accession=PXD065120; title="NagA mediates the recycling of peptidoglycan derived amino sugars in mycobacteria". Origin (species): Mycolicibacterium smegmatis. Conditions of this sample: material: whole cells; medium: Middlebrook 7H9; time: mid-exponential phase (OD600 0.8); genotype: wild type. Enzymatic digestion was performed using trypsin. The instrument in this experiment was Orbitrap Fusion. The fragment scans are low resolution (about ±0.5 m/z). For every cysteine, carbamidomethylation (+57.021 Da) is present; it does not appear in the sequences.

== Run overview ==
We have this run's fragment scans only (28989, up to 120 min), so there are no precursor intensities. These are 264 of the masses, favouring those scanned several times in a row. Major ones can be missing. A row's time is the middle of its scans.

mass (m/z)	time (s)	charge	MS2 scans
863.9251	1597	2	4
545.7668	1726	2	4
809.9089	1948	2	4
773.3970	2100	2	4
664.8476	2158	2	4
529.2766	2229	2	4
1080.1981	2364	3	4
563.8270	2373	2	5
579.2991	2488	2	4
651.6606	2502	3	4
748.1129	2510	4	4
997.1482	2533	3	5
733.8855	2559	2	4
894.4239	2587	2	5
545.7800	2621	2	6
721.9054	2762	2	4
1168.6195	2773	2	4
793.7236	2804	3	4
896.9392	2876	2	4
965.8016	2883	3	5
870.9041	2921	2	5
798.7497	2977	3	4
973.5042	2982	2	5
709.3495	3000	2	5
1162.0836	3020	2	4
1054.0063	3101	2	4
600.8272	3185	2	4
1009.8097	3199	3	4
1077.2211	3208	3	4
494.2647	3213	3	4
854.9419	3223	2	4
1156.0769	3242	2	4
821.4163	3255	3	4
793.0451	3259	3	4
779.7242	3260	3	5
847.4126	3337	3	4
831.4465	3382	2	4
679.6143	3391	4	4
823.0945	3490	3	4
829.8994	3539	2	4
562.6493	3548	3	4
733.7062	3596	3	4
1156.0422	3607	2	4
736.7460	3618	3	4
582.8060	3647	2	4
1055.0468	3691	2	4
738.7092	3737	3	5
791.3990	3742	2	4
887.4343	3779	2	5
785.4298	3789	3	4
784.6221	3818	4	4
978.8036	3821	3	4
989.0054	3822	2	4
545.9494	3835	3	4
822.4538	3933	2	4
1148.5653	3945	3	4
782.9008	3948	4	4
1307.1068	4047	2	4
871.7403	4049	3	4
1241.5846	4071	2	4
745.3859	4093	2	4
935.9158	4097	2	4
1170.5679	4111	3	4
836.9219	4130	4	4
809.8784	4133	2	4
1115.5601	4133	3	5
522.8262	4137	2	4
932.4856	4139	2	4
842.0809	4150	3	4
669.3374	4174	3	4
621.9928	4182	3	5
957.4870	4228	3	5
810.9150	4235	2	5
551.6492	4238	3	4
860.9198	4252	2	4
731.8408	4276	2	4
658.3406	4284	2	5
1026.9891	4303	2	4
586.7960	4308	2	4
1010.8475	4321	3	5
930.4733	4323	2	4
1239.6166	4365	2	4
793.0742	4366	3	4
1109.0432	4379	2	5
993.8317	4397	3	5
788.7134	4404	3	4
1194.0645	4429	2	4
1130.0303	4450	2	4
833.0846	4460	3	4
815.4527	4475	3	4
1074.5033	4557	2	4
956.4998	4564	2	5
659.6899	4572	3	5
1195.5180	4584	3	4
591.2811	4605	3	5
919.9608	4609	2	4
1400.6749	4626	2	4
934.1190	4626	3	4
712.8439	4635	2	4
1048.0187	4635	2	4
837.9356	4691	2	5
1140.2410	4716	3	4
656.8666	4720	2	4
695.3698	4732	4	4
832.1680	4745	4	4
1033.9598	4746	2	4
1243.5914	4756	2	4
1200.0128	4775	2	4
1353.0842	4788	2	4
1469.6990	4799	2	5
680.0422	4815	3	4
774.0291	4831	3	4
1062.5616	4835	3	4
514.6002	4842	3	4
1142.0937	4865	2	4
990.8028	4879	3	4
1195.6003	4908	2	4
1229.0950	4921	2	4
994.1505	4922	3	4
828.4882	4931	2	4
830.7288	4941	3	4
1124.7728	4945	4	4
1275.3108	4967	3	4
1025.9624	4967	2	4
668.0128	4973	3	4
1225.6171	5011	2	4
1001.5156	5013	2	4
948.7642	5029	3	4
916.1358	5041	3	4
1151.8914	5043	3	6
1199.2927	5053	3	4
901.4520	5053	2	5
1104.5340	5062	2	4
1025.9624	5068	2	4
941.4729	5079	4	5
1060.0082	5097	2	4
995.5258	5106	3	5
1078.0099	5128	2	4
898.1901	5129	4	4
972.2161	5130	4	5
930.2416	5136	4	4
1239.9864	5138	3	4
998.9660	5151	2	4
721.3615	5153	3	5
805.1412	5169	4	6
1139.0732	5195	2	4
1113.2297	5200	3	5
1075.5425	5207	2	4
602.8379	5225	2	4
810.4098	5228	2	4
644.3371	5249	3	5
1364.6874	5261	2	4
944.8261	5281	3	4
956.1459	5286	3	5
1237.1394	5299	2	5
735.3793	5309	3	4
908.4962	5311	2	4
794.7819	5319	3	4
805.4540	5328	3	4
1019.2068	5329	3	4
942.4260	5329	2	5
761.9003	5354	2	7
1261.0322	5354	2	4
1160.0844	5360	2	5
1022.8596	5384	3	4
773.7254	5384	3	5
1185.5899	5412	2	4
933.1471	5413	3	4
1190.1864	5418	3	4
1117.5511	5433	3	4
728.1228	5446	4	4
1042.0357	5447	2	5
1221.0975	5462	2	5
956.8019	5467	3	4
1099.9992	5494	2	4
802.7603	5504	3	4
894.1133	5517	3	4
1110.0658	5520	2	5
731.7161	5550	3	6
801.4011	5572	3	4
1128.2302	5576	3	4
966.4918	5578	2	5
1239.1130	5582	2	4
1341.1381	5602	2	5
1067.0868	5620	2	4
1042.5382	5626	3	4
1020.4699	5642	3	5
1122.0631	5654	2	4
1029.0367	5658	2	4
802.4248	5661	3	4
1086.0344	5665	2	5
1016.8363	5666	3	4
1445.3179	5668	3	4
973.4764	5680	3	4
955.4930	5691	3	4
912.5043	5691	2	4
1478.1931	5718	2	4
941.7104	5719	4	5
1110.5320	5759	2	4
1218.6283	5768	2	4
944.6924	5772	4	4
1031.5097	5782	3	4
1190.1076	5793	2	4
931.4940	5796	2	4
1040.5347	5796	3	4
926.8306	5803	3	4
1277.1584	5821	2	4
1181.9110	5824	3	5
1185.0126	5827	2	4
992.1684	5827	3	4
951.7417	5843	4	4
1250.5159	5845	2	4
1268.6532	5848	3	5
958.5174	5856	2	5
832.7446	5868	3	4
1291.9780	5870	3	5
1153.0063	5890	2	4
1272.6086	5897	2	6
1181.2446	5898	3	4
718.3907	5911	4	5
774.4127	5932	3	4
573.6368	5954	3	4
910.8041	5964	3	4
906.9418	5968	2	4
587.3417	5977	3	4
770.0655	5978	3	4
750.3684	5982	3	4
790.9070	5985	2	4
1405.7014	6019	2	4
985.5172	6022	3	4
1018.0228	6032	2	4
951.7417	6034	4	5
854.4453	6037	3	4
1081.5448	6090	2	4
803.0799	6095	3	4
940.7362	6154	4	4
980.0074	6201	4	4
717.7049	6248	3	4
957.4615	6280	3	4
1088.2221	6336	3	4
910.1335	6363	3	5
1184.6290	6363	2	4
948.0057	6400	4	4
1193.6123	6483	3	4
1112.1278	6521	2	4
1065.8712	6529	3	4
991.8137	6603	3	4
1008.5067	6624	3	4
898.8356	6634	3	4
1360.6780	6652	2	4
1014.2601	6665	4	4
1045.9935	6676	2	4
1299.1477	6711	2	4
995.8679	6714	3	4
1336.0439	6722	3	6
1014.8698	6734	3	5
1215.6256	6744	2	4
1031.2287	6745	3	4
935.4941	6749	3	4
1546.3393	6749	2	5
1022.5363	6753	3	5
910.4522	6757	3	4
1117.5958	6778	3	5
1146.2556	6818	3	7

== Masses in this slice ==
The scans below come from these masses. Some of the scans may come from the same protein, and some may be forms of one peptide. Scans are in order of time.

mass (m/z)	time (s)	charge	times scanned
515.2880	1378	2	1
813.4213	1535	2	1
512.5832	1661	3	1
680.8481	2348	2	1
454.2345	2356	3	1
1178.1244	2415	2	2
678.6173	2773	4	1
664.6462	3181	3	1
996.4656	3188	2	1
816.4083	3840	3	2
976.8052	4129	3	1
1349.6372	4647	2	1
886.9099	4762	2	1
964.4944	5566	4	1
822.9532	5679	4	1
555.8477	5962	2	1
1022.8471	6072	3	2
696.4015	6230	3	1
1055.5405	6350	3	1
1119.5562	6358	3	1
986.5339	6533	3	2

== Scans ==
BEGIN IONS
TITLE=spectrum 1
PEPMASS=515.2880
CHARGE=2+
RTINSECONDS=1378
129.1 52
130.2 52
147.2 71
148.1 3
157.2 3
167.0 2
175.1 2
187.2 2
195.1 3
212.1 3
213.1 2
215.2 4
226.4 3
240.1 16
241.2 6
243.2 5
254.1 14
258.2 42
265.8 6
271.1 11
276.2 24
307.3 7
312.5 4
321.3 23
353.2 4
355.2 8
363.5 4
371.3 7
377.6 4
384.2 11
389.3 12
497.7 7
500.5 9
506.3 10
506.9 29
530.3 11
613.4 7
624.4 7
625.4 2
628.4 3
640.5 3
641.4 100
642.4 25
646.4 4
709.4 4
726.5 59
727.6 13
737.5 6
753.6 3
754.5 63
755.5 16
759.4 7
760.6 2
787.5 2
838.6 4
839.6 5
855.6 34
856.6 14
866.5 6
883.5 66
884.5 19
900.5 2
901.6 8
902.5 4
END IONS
Peptide call: NRIEQLEK - high
Matched peaks: 147.2 is y1, 276.2 is y2, 389.3 is y3, 646.4 is y5, 759.4 is y6, 271.1 is b2, 384.2 is b3, 641.4 is b5, 321.3 is b5^2, 754.5 is b6, 883.5 is b7, 129.1 is y1-H2O, 258.2 is y2-H2O, 628.4 is y5-H2O, 254.1 is b2-NH3, 624.4 is b5-NH3, 737.5 is b6-NH3, 866.5 is b7-NH3, 243.2 is a2, 613.4 is a5, 506.3 is parent-H2O^2, 625.4 is b5-NH3 13C, 642.4 is b5 13C, 755.5 is b6 13C, 760.6 is y6 13C, 884.5 is b7 13C

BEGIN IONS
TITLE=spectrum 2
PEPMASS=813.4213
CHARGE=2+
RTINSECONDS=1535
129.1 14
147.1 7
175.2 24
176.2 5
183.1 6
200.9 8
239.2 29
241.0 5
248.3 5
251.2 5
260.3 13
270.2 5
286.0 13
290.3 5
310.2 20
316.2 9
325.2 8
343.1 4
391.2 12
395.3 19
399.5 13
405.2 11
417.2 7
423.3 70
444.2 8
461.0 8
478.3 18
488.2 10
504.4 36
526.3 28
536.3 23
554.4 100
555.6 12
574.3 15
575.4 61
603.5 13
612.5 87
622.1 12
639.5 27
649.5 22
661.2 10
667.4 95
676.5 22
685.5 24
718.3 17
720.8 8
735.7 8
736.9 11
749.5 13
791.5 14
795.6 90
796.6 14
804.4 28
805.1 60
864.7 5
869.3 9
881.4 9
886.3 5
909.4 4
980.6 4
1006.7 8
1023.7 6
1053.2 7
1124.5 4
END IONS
Peptide call: VTSDLSHAQNELRR - high
Matched peaks: 175.2 is y1, 444.2 is y3, 1023.7 is y8, 612.5 is y10^2, 200.9 is b2, 183.1 is b2-H2O, 270.2 is b3-H2O, 260.3 is a3, 488.2 is a5, 575.4 is a6, 603.5 is b6 or y10-H2O^2, 804.4 is parent-H2O^2

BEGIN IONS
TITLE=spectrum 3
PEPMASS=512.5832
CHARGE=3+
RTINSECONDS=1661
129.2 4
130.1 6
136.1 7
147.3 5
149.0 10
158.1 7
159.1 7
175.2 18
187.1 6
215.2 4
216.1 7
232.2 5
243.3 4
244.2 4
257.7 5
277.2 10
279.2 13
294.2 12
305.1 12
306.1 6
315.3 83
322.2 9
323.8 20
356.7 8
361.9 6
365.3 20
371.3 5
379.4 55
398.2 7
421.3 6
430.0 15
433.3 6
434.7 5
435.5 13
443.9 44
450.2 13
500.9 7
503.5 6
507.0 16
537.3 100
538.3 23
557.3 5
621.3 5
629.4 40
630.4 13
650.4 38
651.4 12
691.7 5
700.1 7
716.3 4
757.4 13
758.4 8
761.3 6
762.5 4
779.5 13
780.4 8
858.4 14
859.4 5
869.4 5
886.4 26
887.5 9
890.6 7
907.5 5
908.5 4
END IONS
Peptide call: HRYGDQEISQFR - high
Matched peaks: 175.2 is y1, 322.2 is y2, 450.2 is y3, 537.3 is y4, 650.4 is y5, 779.5 is y6, 907.5 is y7, 700.1 is y11^2, 294.2 is b2, 257.7 is b4^2, 629.4 is b5, 315.3 is b5^2, 757.4 is b6, 379.4 is b6^2, 886.4 is b7, 443.9 is b7^2, 305.1 is y2-NH3, 433.3 is y3-NH3, 277.2 is b2-NH3, 869.4 is b7-NH3, 507.0 is parent-H2O^3, 136.1 is imm Y, 538.3 is y4 13C, 630.4 is b5 13C, 651.4 is y5 13C, 758.4 is b6 13C, 780.4 is y6 13C, 887.5 is b7 13C

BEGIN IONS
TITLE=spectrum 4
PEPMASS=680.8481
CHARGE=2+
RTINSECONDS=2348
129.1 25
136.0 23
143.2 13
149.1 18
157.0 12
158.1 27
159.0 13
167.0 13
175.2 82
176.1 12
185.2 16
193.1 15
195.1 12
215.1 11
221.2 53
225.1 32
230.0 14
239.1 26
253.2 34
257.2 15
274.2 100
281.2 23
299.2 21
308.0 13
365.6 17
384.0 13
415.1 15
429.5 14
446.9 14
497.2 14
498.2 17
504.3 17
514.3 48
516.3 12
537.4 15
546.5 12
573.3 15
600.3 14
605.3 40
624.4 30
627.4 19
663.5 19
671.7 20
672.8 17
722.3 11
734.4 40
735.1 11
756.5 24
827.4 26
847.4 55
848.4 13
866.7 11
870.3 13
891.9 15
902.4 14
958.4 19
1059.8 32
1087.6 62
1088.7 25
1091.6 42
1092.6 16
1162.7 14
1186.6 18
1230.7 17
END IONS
Peptide call: LREDIEAMEVR - high
Matched peaks: 175.2 is y1, 274.2 is y2, 605.3 is y5, 734.4 is y6, 847.4 is y7, 1091.6 is y9, 546.5 is y9^2, 624.4 is y10^2, 514.3 is b4, 627.4 is b5, 756.5 is b6, 827.4 is b7, 958.4 is b8, 1087.6 is b9, 1186.6 is b10, 158.1 is y1-NH3, 257.2 is y2-NH3, 253.2 is b2-NH3, 497.2 is b4-NH3, 848.4 is y7 13C, 1088.7 is b9 13C, 1092.6 is y9 13C

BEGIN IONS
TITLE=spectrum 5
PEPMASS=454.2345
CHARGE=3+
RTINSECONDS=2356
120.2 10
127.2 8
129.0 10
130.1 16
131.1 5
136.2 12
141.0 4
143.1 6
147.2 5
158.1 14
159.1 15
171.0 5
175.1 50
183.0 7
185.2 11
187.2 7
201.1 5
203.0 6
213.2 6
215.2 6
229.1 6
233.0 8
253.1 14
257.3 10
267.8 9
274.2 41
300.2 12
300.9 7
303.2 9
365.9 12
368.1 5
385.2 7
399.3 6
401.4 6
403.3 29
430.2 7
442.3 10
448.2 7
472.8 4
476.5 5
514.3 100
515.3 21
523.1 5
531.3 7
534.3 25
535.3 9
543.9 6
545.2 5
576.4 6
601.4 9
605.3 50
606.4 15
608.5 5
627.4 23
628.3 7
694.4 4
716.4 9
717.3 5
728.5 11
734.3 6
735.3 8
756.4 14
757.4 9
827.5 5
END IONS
The same neutral mass as scan 4, in a different charge state and at about the same time. The peaks in common include scan 4's b4, b5, b6, b7, y1, y2, y5 and y6.
Peptide call: LREDIEAMEVR - high
Matched peaks: 175.1 is y1, 274.2 is y2, 403.3 is y3, 534.3 is y4, 267.8 is y4^2, 605.3 is y5, 303.2 is y5^2, 734.3 is y6, 399.3 is b3, 514.3 is b4, 627.4 is b5, 756.4 is b6, 827.5 is b7, 158.1 is y1-NH3, 385.2 is y3-H2O, 716.4 is y6-H2O, 515.3 is b4 13C, 535.3 is y4 13C, 606.4 is y5 13C, 628.3 is b5 13C, 717.3 is y6-H2O 13C, 757.4 is b6 13C

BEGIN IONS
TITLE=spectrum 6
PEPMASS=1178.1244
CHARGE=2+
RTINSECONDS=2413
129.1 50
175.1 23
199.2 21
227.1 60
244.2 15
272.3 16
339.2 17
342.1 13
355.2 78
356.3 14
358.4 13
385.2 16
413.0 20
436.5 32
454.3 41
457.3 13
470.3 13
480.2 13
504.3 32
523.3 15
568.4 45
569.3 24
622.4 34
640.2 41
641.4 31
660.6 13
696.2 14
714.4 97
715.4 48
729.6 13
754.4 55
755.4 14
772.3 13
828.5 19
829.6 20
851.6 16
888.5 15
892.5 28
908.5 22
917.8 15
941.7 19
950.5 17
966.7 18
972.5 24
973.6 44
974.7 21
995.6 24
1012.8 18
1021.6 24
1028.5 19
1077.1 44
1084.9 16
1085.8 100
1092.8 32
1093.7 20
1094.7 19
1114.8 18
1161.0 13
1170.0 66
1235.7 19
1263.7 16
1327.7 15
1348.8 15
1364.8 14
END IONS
Peptide call: ADPEKVNPNGGAIALGHPLGATGAK - fairly high
Matched peaks: 504.3 is y6, 714.4 is y8, 908.5 is y10, 1021.6 is y11, 1092.8 is y12, 972.5 is y21^2, 413.0 is b4, 640.2 is b6, 754.4 is b7, 1263.7 is b13, 129.1 is y1-H2O, 523.3 is b5-H2O, 622.4 is b6-H2O, 385.2 is a4, 1235.7 is a13, 851.6 is y9 or b8, 1170.0 is parent-NH3^2, 715.4 is y8 13C, 755.4 is b7 13C, 1093.7 is y12 13C

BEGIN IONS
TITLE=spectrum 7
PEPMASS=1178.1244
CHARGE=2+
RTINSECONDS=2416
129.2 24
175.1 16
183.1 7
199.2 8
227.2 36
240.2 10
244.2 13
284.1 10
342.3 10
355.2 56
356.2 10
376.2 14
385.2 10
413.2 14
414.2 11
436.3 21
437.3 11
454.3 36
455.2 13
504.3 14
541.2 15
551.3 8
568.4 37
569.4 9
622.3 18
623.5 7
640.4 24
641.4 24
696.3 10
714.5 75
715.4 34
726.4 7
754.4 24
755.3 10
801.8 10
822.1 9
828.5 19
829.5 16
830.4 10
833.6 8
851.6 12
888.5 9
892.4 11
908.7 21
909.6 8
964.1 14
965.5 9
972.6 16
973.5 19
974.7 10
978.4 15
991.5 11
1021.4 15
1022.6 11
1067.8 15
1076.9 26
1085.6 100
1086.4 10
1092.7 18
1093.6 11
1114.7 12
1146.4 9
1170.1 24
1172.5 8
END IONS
Same precursor as scan 6 and at about the same time. The peaks in common include scan 6's b4, b6, b7, y6, y8 and y12.
Peptide call: ADPEKVNPNGGAIALGHPLGATGAK - high
Matched peaks: 376.2 is y4, 504.3 is y6, 714.5 is y8, 1092.7 is y12, 1085.6 is y23^2, 284.1 is b3, 413.2 is b4, 541.2 is b5, 640.4 is b6, 754.4 is b7, 965.5 is b9, 622.3 is b6-H2O, 385.2 is a4, 726.4 is a7, 851.6 is y9 or b8, 715.4 is y8 13C, 755.3 is b7 13C, 1093.6 is y12 13C

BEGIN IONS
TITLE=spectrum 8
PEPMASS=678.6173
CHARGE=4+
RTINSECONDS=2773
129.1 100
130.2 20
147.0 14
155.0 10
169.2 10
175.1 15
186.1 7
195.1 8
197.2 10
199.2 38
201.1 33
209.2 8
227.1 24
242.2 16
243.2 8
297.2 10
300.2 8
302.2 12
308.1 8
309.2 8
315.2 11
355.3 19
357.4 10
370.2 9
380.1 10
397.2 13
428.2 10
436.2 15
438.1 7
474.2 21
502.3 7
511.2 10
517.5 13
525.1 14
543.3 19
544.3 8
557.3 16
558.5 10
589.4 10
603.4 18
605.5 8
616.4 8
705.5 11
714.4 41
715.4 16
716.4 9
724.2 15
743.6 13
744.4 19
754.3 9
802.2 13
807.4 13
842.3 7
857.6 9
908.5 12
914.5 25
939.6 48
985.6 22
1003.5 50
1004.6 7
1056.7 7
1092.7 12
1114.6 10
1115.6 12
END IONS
Compared with scan 6, the neutral mass is about 356.21 Da heavier. Recurring here: that scan's y8, y10 and y12.
Peptide call: DLKADPEKVNPNGGAIALGHPLGATGAK - fairly high
Matched peaks: 147.0 is y1, 714.4 is y8, 908.5 is y10, 1092.7 is y12, 603.4 is y13^2, 357.4 is b3, 428.2 is b4, 543.3 is b5, 754.3 is b15^2, 129.1 is y1-H2O, 1003.5 is y11-H2O, 201.1 is a2, 544.3 is b5 13C, 715.4 is y8 13C

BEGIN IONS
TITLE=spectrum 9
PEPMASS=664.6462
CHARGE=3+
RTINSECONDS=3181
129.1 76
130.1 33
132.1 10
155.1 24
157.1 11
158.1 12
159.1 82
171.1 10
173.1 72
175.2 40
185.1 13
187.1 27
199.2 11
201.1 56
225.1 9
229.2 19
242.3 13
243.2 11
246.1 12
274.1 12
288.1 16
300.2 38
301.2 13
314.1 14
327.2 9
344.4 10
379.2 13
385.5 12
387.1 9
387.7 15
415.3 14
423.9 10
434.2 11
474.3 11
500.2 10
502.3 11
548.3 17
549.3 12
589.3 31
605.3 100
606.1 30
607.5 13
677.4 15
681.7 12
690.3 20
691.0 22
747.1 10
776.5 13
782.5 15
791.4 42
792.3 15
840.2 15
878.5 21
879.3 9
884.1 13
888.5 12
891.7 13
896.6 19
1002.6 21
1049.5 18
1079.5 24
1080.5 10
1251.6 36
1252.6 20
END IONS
Peptide call: AELDALKGDGGSSWGNQMR - high
Matched peaks: 175.2 is y1, 434.2 is y3, 548.3 is y4, 605.3 is y5, 791.4 is y6, 878.5 is y7, 1079.5 is y10, 1251.6 is y12, 690.3 is y13^2, 747.1 is y14^2, 782.5 is y15^2, 840.2 is y16^2, 896.6 is y17^2, 201.1 is b2, 314.1 is b3, 500.2 is b5, 158.1 is y1-NH3, 288.1 is y2-H2O, 173.1 is a2, 159.1 is imm W, 606.1 is y5 13C, 792.3 is y6 13C, 879.3 is y7 13C, 1080.5 is y10 13C, 1252.6 is y12 13C

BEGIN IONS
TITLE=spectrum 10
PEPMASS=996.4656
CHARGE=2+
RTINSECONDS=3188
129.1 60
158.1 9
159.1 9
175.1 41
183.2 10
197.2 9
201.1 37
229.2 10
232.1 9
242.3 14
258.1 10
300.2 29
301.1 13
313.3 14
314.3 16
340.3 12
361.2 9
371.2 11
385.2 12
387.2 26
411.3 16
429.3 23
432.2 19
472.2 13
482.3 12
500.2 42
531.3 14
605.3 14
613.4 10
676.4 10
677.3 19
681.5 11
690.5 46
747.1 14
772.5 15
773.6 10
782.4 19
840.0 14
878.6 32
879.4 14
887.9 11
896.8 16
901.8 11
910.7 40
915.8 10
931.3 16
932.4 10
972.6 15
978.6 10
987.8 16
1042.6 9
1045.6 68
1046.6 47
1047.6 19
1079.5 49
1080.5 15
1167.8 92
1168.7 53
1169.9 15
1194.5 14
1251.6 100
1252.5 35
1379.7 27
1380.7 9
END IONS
The same neutral mass as scan 9, in a different charge state and at about the same time. Shared peaks include scan 9's y5, y7, y10, y12, y13^2, y14^2, y15^2 and y16^2.
Peptide call: AELDALKGDGGSSWGNQMR - high
Matched peaks: 175.1 is y1, 605.3 is y5, 878.6 is y7, 1079.5 is y10, 1194.5 is y11, 1251.6 is y12, 1379.7 is y13, 690.5 is y13^2, 747.1 is y14^2, 782.4 is y15^2, 840.0 is y16^2, 201.1 is b2, 314.3 is b3, 429.3 is b4, 500.2 is b5, 613.4 is b6, 183.2 is b2-H2O, 411.3 is b4-H2O, 482.3 is b5-H2O, 472.2 is a5, 531.3 is y4-NH3 or y10-H2O^2, 159.1 is imm W, 879.4 is y7 13C, 1080.5 is y10 13C, 1252.5 is y12 13C, 1380.7 is y13 13C

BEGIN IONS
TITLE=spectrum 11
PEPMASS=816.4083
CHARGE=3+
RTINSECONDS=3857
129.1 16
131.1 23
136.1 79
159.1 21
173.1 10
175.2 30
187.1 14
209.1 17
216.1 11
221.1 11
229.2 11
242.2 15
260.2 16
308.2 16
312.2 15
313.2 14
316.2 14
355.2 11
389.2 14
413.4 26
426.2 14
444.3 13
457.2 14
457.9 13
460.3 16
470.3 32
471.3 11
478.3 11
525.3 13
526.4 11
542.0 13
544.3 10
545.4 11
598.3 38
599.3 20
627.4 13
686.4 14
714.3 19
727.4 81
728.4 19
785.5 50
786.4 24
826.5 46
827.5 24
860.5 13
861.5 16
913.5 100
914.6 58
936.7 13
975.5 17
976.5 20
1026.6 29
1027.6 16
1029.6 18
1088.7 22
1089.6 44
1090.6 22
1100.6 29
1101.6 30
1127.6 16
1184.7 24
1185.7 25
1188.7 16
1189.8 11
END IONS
Peptide call: SATFAVHAPFAYGTLSVEQGTHR - high
Matched peaks: 175.2 is y1, 312.2 is y2, 413.4 is y3, 470.3 is y4, 598.3 is y5, 727.4 is y6, 826.5 is y7, 913.5 is y8, 1026.6 is y9, 1127.6 is y10, 1184.7 is y11, 159.1 is b2, 260.2 is b3, 478.3 is b5, 714.3 is b7, 785.5 is b8, 1029.6 is b10, 1100.6 is b11, 242.2 is b3-H2O, 389.2 is b4-H2O, 460.3 is b5-H2O, 542.0 is b11-H2O^2, 131.1 is a2, 686.4 is a7, 136.1 is imm Y, 471.3 is y4 13C, 599.3 is y5 13C, 728.4 is y6 13C, 786.4 is b8 13C, 827.5 is y7 13C, 914.6 is y8 13C, 1027.6 is y9 13C

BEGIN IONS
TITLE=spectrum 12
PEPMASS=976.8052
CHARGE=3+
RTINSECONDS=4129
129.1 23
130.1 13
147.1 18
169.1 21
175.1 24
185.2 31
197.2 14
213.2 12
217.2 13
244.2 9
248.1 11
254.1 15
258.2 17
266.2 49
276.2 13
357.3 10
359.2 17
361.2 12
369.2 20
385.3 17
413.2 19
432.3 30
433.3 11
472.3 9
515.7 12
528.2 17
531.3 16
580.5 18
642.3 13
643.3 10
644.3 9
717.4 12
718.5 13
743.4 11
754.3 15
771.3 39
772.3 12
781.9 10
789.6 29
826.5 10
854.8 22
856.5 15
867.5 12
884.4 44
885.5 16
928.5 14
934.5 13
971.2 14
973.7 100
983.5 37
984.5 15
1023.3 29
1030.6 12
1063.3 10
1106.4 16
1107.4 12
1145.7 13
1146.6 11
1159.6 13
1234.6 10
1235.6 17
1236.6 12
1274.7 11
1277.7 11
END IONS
Peptide call: AGHFDNEIVPVGDFGVDEGPRETTLEK - high
Matched peaks: 147.1 is y1, 276.2 is y2, 1030.6 is y9, 1159.6 is y10, 580.5 is y10^2, 1274.7 is y11, 789.6 is y14^2, 1023.3 is y19^2, 934.5 is y25^3, 129.1 is b2, 266.2 is b3, 413.2 is b4, 528.2 is b5, 642.3 is b6, 771.3 is b7, 884.4 is b8, 983.5 is b9, 258.2 is y2-H2O, 472.3 is y4-H2O, 248.1 is b3-H2O, 754.3 is b7-NH3, 743.4 is a7, 973.7 is y18^2 or y8, 772.3 is b7 13C, 984.5 is b9 13C

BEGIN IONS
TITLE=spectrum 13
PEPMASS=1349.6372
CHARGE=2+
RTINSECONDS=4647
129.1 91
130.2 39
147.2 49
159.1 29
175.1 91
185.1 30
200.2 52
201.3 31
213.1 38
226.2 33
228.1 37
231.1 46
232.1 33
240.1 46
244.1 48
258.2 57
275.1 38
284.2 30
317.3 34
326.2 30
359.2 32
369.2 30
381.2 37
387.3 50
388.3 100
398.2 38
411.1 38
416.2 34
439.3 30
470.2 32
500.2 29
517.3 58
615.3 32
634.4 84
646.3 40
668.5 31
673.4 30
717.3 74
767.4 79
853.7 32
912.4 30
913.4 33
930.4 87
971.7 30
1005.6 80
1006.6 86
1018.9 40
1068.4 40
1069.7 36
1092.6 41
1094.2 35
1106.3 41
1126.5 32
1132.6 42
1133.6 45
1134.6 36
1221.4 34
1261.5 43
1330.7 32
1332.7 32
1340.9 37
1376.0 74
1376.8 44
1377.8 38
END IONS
Peptide call: WAEKHDYPVEIFDTSYAEEAGIK - high
Matched peaks: 147.2 is y1, 317.3 is y3, 388.3 is y4, 517.3 is y5, 646.3 is y6, 717.3 is y7, 1330.7 is y12, 1092.6 is y19^2, 1221.4 is y21^2, 258.2 is b2, 387.3 is b3, 767.4 is b6, 930.4 is b7, 1126.5 is b9, 129.1 is y1-H2O, 500.2 is y5-NH3, 369.2 is b3-H2O, 634.4 is b5-H2O, 912.4 is b7-H2O, 913.4 is b7-NH3, 359.2 is a3, 1340.9 is parent-H2O^2

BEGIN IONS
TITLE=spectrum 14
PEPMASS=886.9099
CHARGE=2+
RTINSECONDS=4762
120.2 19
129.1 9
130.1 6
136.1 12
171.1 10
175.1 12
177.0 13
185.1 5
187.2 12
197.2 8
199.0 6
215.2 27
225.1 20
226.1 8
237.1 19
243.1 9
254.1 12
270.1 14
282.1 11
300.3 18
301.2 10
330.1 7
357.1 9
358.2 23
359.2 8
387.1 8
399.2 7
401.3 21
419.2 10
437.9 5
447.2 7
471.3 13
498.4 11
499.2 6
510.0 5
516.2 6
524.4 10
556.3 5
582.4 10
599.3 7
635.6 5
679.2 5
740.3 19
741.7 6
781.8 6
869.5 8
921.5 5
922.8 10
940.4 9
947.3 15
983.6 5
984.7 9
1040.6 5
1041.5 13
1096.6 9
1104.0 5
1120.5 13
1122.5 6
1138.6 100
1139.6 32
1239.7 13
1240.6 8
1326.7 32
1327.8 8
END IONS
Peptide call: ELGFSTPTAESEYWR - high
Matched peaks: 175.1 is y1, 524.4 is y3, 740.3 is y5, 869.5 is y6, 940.4 is y7, 1041.5 is y8, 1138.6 is y9, 1239.7 is y10, 1326.7 is y11, 243.1 is b2, 300.3 is b3, 447.2 is b4, 1120.5 is b11, 225.1 is b2-H2O, 282.1 is b3-H2O, 516.2 is b5-H2O, 215.2 is a2, 419.2 is a4, 120.2 is imm F, 136.1 is imm Y, 1139.6 is y9 13C, 1240.6 is y10 13C, 1327.8 is y11 13C

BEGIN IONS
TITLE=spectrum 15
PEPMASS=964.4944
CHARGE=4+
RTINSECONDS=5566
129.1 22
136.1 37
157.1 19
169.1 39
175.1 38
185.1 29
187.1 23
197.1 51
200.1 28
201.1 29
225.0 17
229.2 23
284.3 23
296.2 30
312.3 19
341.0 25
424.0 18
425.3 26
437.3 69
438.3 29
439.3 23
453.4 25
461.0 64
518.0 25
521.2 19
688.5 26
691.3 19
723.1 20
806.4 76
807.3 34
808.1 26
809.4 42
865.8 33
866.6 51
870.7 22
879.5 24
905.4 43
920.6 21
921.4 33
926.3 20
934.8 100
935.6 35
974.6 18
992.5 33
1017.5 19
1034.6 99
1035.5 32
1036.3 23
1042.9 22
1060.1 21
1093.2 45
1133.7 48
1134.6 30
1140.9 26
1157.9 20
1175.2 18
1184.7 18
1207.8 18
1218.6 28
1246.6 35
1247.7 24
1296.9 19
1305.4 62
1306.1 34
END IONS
Peptide call: RQTSFADVEVLPVVETTDHIEIPENDIRVDVYR - high
Matched peaks: 175.1 is y1, 437.3 is y3, 920.6 is y7, 461.0 is y7^2, 688.5 is y11^2, 809.4 is y13^2, 1042.9 is y17^2, 1093.2 is y18^2, 1157.9 is y19^2, 1305.4 is y22^2, 870.7 is y22^3, 691.3 is b6, 806.4 is b7, 905.4 is b8, 453.4 is b8^2, 1034.6 is b9, 518.0 is b9^2, 1133.7 is b10, 1246.6 is b11, 157.1 is y1-H2O, 1175.2 is b21-H2O^2, 129.1 is a1, 1218.6 is a11, 136.1 is imm Y, 1134.6 is b10 13C, 1247.7 is b11 13C

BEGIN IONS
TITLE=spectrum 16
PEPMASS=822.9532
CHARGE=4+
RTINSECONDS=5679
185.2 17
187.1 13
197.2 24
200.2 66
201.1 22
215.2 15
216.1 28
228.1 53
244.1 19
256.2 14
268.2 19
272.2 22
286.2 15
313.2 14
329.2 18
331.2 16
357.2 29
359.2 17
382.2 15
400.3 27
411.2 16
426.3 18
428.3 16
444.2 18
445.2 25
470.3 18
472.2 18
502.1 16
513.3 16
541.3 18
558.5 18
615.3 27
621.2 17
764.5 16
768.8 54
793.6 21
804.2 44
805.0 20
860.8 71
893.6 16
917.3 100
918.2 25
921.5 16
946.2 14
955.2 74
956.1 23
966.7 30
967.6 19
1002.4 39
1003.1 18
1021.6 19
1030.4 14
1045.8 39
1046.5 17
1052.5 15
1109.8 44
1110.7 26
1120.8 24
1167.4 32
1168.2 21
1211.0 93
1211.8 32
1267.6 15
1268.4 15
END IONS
Peptide call: LTAALASQISDGASAVLLASEQAVKEHNLKPR - high
Matched peaks: 272.2 is y2, 400.3 is y3, 513.3 is y4, 764.5 is y6, 893.6 is y7, 1021.6 is y8, 1120.8 is y9, 768.8 is y13^2, 804.2 is y14^2, 860.8 is y15^2, 917.3 is y16^2, 966.7 is y17^2, 1002.4 is y18^2, 1045.8 is y19^2, 1109.8 is y21^2, 1167.4 is y22^2, 1211.0 is y23^2, 1267.6 is y24^2, 215.2 is b2, 286.2 is b3, 357.2 is b4, 470.3 is b5, 541.3 is b6, 921.5 is b20^2, 382.2 is y3-H2O, 197.2 is b2-H2O, 268.2 is b3-H2O, 187.1 is a2, 329.2 is a4

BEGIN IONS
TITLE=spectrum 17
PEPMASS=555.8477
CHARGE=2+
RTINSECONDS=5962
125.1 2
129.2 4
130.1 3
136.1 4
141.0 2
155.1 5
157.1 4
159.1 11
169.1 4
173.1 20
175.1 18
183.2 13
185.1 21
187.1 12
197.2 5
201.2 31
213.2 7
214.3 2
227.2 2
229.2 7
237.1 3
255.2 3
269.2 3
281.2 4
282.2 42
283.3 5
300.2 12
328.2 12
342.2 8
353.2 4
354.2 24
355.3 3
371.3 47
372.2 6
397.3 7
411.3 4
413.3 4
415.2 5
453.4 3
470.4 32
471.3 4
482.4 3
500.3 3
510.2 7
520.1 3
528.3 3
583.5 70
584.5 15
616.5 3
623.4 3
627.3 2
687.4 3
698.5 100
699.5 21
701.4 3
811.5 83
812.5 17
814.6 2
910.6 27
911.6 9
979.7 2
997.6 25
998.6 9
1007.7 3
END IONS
Peptide call: LSVLDLVPVR - high
Matched peaks: 175.1 is y1, 371.3 is y3, 470.4 is y4, 583.5 is y5, 698.5 is y6, 811.5 is y7, 910.6 is y8, 997.6 is y9, 201.2 is b2, 300.2 is b3, 413.3 is b4, 528.3 is b5, 157.1 is y1-H2O, 353.2 is y3-H2O, 354.2 is y3-NH3, 979.7 is y9-H2O, 183.2 is b2-H2O, 282.2 is b3-H2O, 510.2 is b5-H2O, 623.4 is b6-H2O, 173.1 is a2, 500.3 is a5, 355.3 is y3-NH3 13C, 372.2 is y3 13C, 471.3 is y4 13C, 584.5 is y5 13C, 699.5 is y6 13C, 812.5 is y7 13C, 911.6 is y8 13C, 998.6 is y9 13C

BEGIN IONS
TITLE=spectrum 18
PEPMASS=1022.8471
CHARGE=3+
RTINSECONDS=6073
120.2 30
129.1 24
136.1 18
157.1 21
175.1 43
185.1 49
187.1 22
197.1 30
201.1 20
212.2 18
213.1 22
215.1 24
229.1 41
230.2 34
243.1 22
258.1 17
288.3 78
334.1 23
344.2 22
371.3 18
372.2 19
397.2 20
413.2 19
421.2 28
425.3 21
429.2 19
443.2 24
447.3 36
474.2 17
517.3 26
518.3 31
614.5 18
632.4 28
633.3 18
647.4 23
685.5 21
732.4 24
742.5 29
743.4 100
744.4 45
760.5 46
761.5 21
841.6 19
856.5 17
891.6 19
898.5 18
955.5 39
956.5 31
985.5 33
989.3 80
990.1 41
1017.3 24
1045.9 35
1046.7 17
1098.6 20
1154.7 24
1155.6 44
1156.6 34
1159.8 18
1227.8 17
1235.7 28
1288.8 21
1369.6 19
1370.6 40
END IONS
Peptide call: QTSFADVEVLPVVETTDHIEIPENDIR - high
Matched peaks: 175.1 is y1, 288.3 is y2, 517.3 is y4, 743.4 is y6, 372.2 is y6^2, 856.5 is y7, 985.5 is y8, 1098.6 is y9, 1235.7 is y10, 841.6 is y14^2, 989.3 is y17^2, 1045.9 is y18^2, 1159.8 is y20^2, 157.1 is y1-H2O, 212.2 is b2-H2O, 213.1 is b2-NH3, 632.4 is b6-H2O, 732.4 is b7-NH3, 518.3 is y13^3 or b5-NH3, 120.2 is imm F, 744.4 is y6 13C

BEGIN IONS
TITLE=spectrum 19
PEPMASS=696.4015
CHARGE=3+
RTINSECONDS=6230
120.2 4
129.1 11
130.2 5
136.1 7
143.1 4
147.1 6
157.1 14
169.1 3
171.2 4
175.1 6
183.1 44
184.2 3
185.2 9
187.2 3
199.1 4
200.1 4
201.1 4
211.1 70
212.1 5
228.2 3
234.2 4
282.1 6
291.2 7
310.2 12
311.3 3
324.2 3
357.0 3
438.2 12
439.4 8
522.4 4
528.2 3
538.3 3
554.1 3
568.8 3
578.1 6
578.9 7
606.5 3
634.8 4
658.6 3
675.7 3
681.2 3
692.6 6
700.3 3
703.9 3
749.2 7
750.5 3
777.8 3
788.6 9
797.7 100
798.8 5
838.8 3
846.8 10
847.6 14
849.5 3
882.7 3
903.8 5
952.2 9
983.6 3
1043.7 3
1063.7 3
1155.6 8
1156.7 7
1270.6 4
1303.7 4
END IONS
Peptide call: IAPLVPLLDGDRIYIFGSK - high
Matched peaks: 147.1 is y1, 234.2 is y2, 291.2 is y3, 438.2 is y4, 983.6 is y8, 1155.6 is y10, 1270.6 is y11, 692.6 is y12^2, 749.2 is y13^2, 797.7 is y14^2, 846.8 is y15^2, 903.8 is y16^2, 952.2 is y17^2, 185.2 is b2, 282.1 is b3, 129.1 is y1-H2O, 788.6 is y14-H2O^2, 157.1 is a2, 120.2 is imm F, 136.1 is imm Y, 1156.7 is y10 13C

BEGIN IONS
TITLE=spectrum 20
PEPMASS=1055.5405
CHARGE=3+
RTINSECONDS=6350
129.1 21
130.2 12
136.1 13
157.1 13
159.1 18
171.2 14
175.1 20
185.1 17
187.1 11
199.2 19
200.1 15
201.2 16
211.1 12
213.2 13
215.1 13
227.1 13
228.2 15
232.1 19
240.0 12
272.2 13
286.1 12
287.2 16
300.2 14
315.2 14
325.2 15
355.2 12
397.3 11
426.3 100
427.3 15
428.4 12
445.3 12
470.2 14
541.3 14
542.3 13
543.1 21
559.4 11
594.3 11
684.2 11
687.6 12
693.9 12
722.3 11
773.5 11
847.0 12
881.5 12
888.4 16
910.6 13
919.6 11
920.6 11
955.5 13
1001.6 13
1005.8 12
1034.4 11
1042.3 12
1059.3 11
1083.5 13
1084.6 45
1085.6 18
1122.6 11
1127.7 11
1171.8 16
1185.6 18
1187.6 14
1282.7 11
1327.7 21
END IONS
Peptide call: TGQPLNALDLVEDAQTTVLTPQGDAVVADGR - fairly high
Matched peaks: 175.1 is y1, 232.1 is y2, 1084.6 is y11, 1185.6 is y12, 159.1 is b2, 287.2 is b3, 910.6 is b9, 1122.6 is b11, 157.1 is y1-H2O, 215.1 is y2-NH3, 594.3 is b6-NH3, 1085.6 is y11 13C

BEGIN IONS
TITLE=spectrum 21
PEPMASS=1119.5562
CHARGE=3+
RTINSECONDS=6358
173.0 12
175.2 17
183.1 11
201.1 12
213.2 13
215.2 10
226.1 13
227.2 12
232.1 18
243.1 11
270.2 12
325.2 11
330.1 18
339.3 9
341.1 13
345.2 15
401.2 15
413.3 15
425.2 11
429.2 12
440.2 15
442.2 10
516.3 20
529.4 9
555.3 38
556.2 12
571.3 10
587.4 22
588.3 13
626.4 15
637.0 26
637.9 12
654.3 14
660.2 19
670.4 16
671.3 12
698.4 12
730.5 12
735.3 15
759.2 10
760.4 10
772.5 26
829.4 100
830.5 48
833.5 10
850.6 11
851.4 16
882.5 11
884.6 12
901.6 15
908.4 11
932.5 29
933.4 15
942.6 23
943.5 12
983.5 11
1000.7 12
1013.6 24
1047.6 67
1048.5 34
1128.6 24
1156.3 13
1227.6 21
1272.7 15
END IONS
Peptide call: SIFDRVDVDPGAVDDVIVGCVDAIGGQAGNIGR - high
Matched peaks: 175.2 is y1, 232.1 is y2, 345.2 is y3, 516.3 is y5, 587.4 is y6, 772.5 is y8, 829.4 is y9, 942.6 is y10, 1013.6 is y11, 1128.6 is y12, 1227.6 is y13, 201.1 is b2, 833.5 is b7, 932.5 is b8, 1047.6 is b9, 1272.7 is b12, 637.0 is b12^2, 215.2 is y2-NH3, 442.2 is y4-NH3, 698.4 is y7-NH3, 183.1 is b2-H2O, 830.5 is y9 13C, 933.4 is b8 13C, 943.5 is y10 13C, 1048.5 is b9 13C

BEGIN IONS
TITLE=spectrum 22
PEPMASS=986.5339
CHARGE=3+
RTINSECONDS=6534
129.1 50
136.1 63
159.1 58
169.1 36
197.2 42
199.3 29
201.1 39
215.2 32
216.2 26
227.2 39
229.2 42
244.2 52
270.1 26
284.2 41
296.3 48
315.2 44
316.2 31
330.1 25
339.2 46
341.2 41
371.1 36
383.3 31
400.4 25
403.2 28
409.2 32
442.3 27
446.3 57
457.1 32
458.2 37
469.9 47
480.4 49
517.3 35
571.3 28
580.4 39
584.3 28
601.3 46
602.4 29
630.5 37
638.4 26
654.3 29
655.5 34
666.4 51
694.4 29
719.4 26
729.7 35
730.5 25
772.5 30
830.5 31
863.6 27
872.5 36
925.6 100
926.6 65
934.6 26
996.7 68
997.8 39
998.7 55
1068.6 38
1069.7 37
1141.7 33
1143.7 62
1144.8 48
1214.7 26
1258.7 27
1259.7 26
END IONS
Peptide call: KTGLSIDDIDTVEINEAFAPVVLAWIK - high
Matched peaks: 446.3 is y3, 517.3 is y4, 630.5 is y5, 925.6 is y8, 996.7 is y9, 1143.7 is y10, 1214.7 is y11, 400.4 is b4, 244.2 is b5^2, 830.5 is b8, 580.4 is b11^2, 1258.7 is b12, 694.4 is b13^2, 872.5 is b16^2, 129.1 is y1-H2O, 270.1 is b3-NH3, 863.6 is b16-H2O^2, 729.7 is y13^2 or y6, 159.1 is imm W, 926.6 is y8 13C, 997.8 is y9 13C, 1144.8 is y10 13C, 1259.7 is b12 13C

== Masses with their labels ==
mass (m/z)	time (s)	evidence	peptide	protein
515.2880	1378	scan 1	NRIEQLEK	prfB
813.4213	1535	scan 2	VTSDLSHAQNELRR	prfB
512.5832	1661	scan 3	HRYGDQEISQFR	Acetyl-CoA acetyltransferase (A0R4Z5)
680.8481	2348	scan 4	LREDIEAMEVR	prfB
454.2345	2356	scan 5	LREDIEAMEVR	prfB
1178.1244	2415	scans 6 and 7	ADPEKVNPNGGAIALGHPLGATGAK	Acetyl-CoA acetyltransferase (A0R4Z5)
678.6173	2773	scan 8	DLKADPEKVNPNGGAIALGHPLGATGAK	Acetyl-CoA acetyltransferase (A0R4Z5)
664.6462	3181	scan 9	AELDALKGDGGSSWGNQMR	prfB
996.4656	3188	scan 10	AELDALKGDGGSSWGNQMR	prfB
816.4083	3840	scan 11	SATFAVHAPFAYGTLSVEQGTHR	prfB
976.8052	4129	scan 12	AGHFDNEIVPVGDFGVDEGPRETTLEK	Acetyl-CoA acetyltransferase (A0R4Z5)
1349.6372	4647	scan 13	WAEKHDYPVEIFDTSYAEEAGIK	prfB
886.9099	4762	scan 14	ELGFSTPTAESEYWR	Acetyl-CoA acetyltransferase (A0R4Z5)
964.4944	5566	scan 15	RQTSFADVEVLPVVETTDHIEIPENDIRVDVYR	prfB
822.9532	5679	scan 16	LTAALASQISDGASAVLLASEQAVKEHNLKPR	Acetyl-CoA acetyltransferase (A0R4Z5)
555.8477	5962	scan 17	LSVLDLVPVR	Luciferase-like monooxygenase (I7GDC7)
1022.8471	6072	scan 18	QTSFADVEVLPVVETTDHIEIPENDIR	prfB
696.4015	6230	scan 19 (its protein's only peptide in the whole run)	IAPLVPLLDGDRIYIFGSK	Mycobacterial family protein 11 protein (A0QW82) (rests on one peptide)
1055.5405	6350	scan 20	TGQPLNALDLVEDAQTTVLTPQGDAVVADGR	Luciferase-like monooxygenase (I7GDC7)
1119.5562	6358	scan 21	SIFDRVDVDPGAVDDVIVGCVDAIGGQAGNIGR	Acetyl-CoA acetyltransferase (A0R4Z5)
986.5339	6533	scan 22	KTGLSIDDIDTVEINEAFAPVVLAWIK	Acetyl-CoA acetyltransferase (A0R4Z5)

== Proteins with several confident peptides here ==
- Scans 1, 2, 4, 5, 9, 10, 11, 13, 15 and 18: 8 peptides of Peptide chain release factor 2 (prfB, A0QU58). These scans cover residues 30-37, 54-67, 104-114, 153-198, 211-243 and 303-321 of its 368 residues.
- Scans 3, 6, 7, 8, 12, 14, 16, 21 and 22: 8 peptides of Acetyl-CoA acetyltransferase (MSMEG_6008, A0R4Z5). These scans cover residues 36-68, 133-159, 192-218, 231-262 and 292-346 of its 382 residues.
- Scans 17 and 20: 2 peptides of Luciferase-like monooxygenase (MSMEI_4902, I7GDC7). These scans cover residues 3-12 and 260-290 of its 349 residues.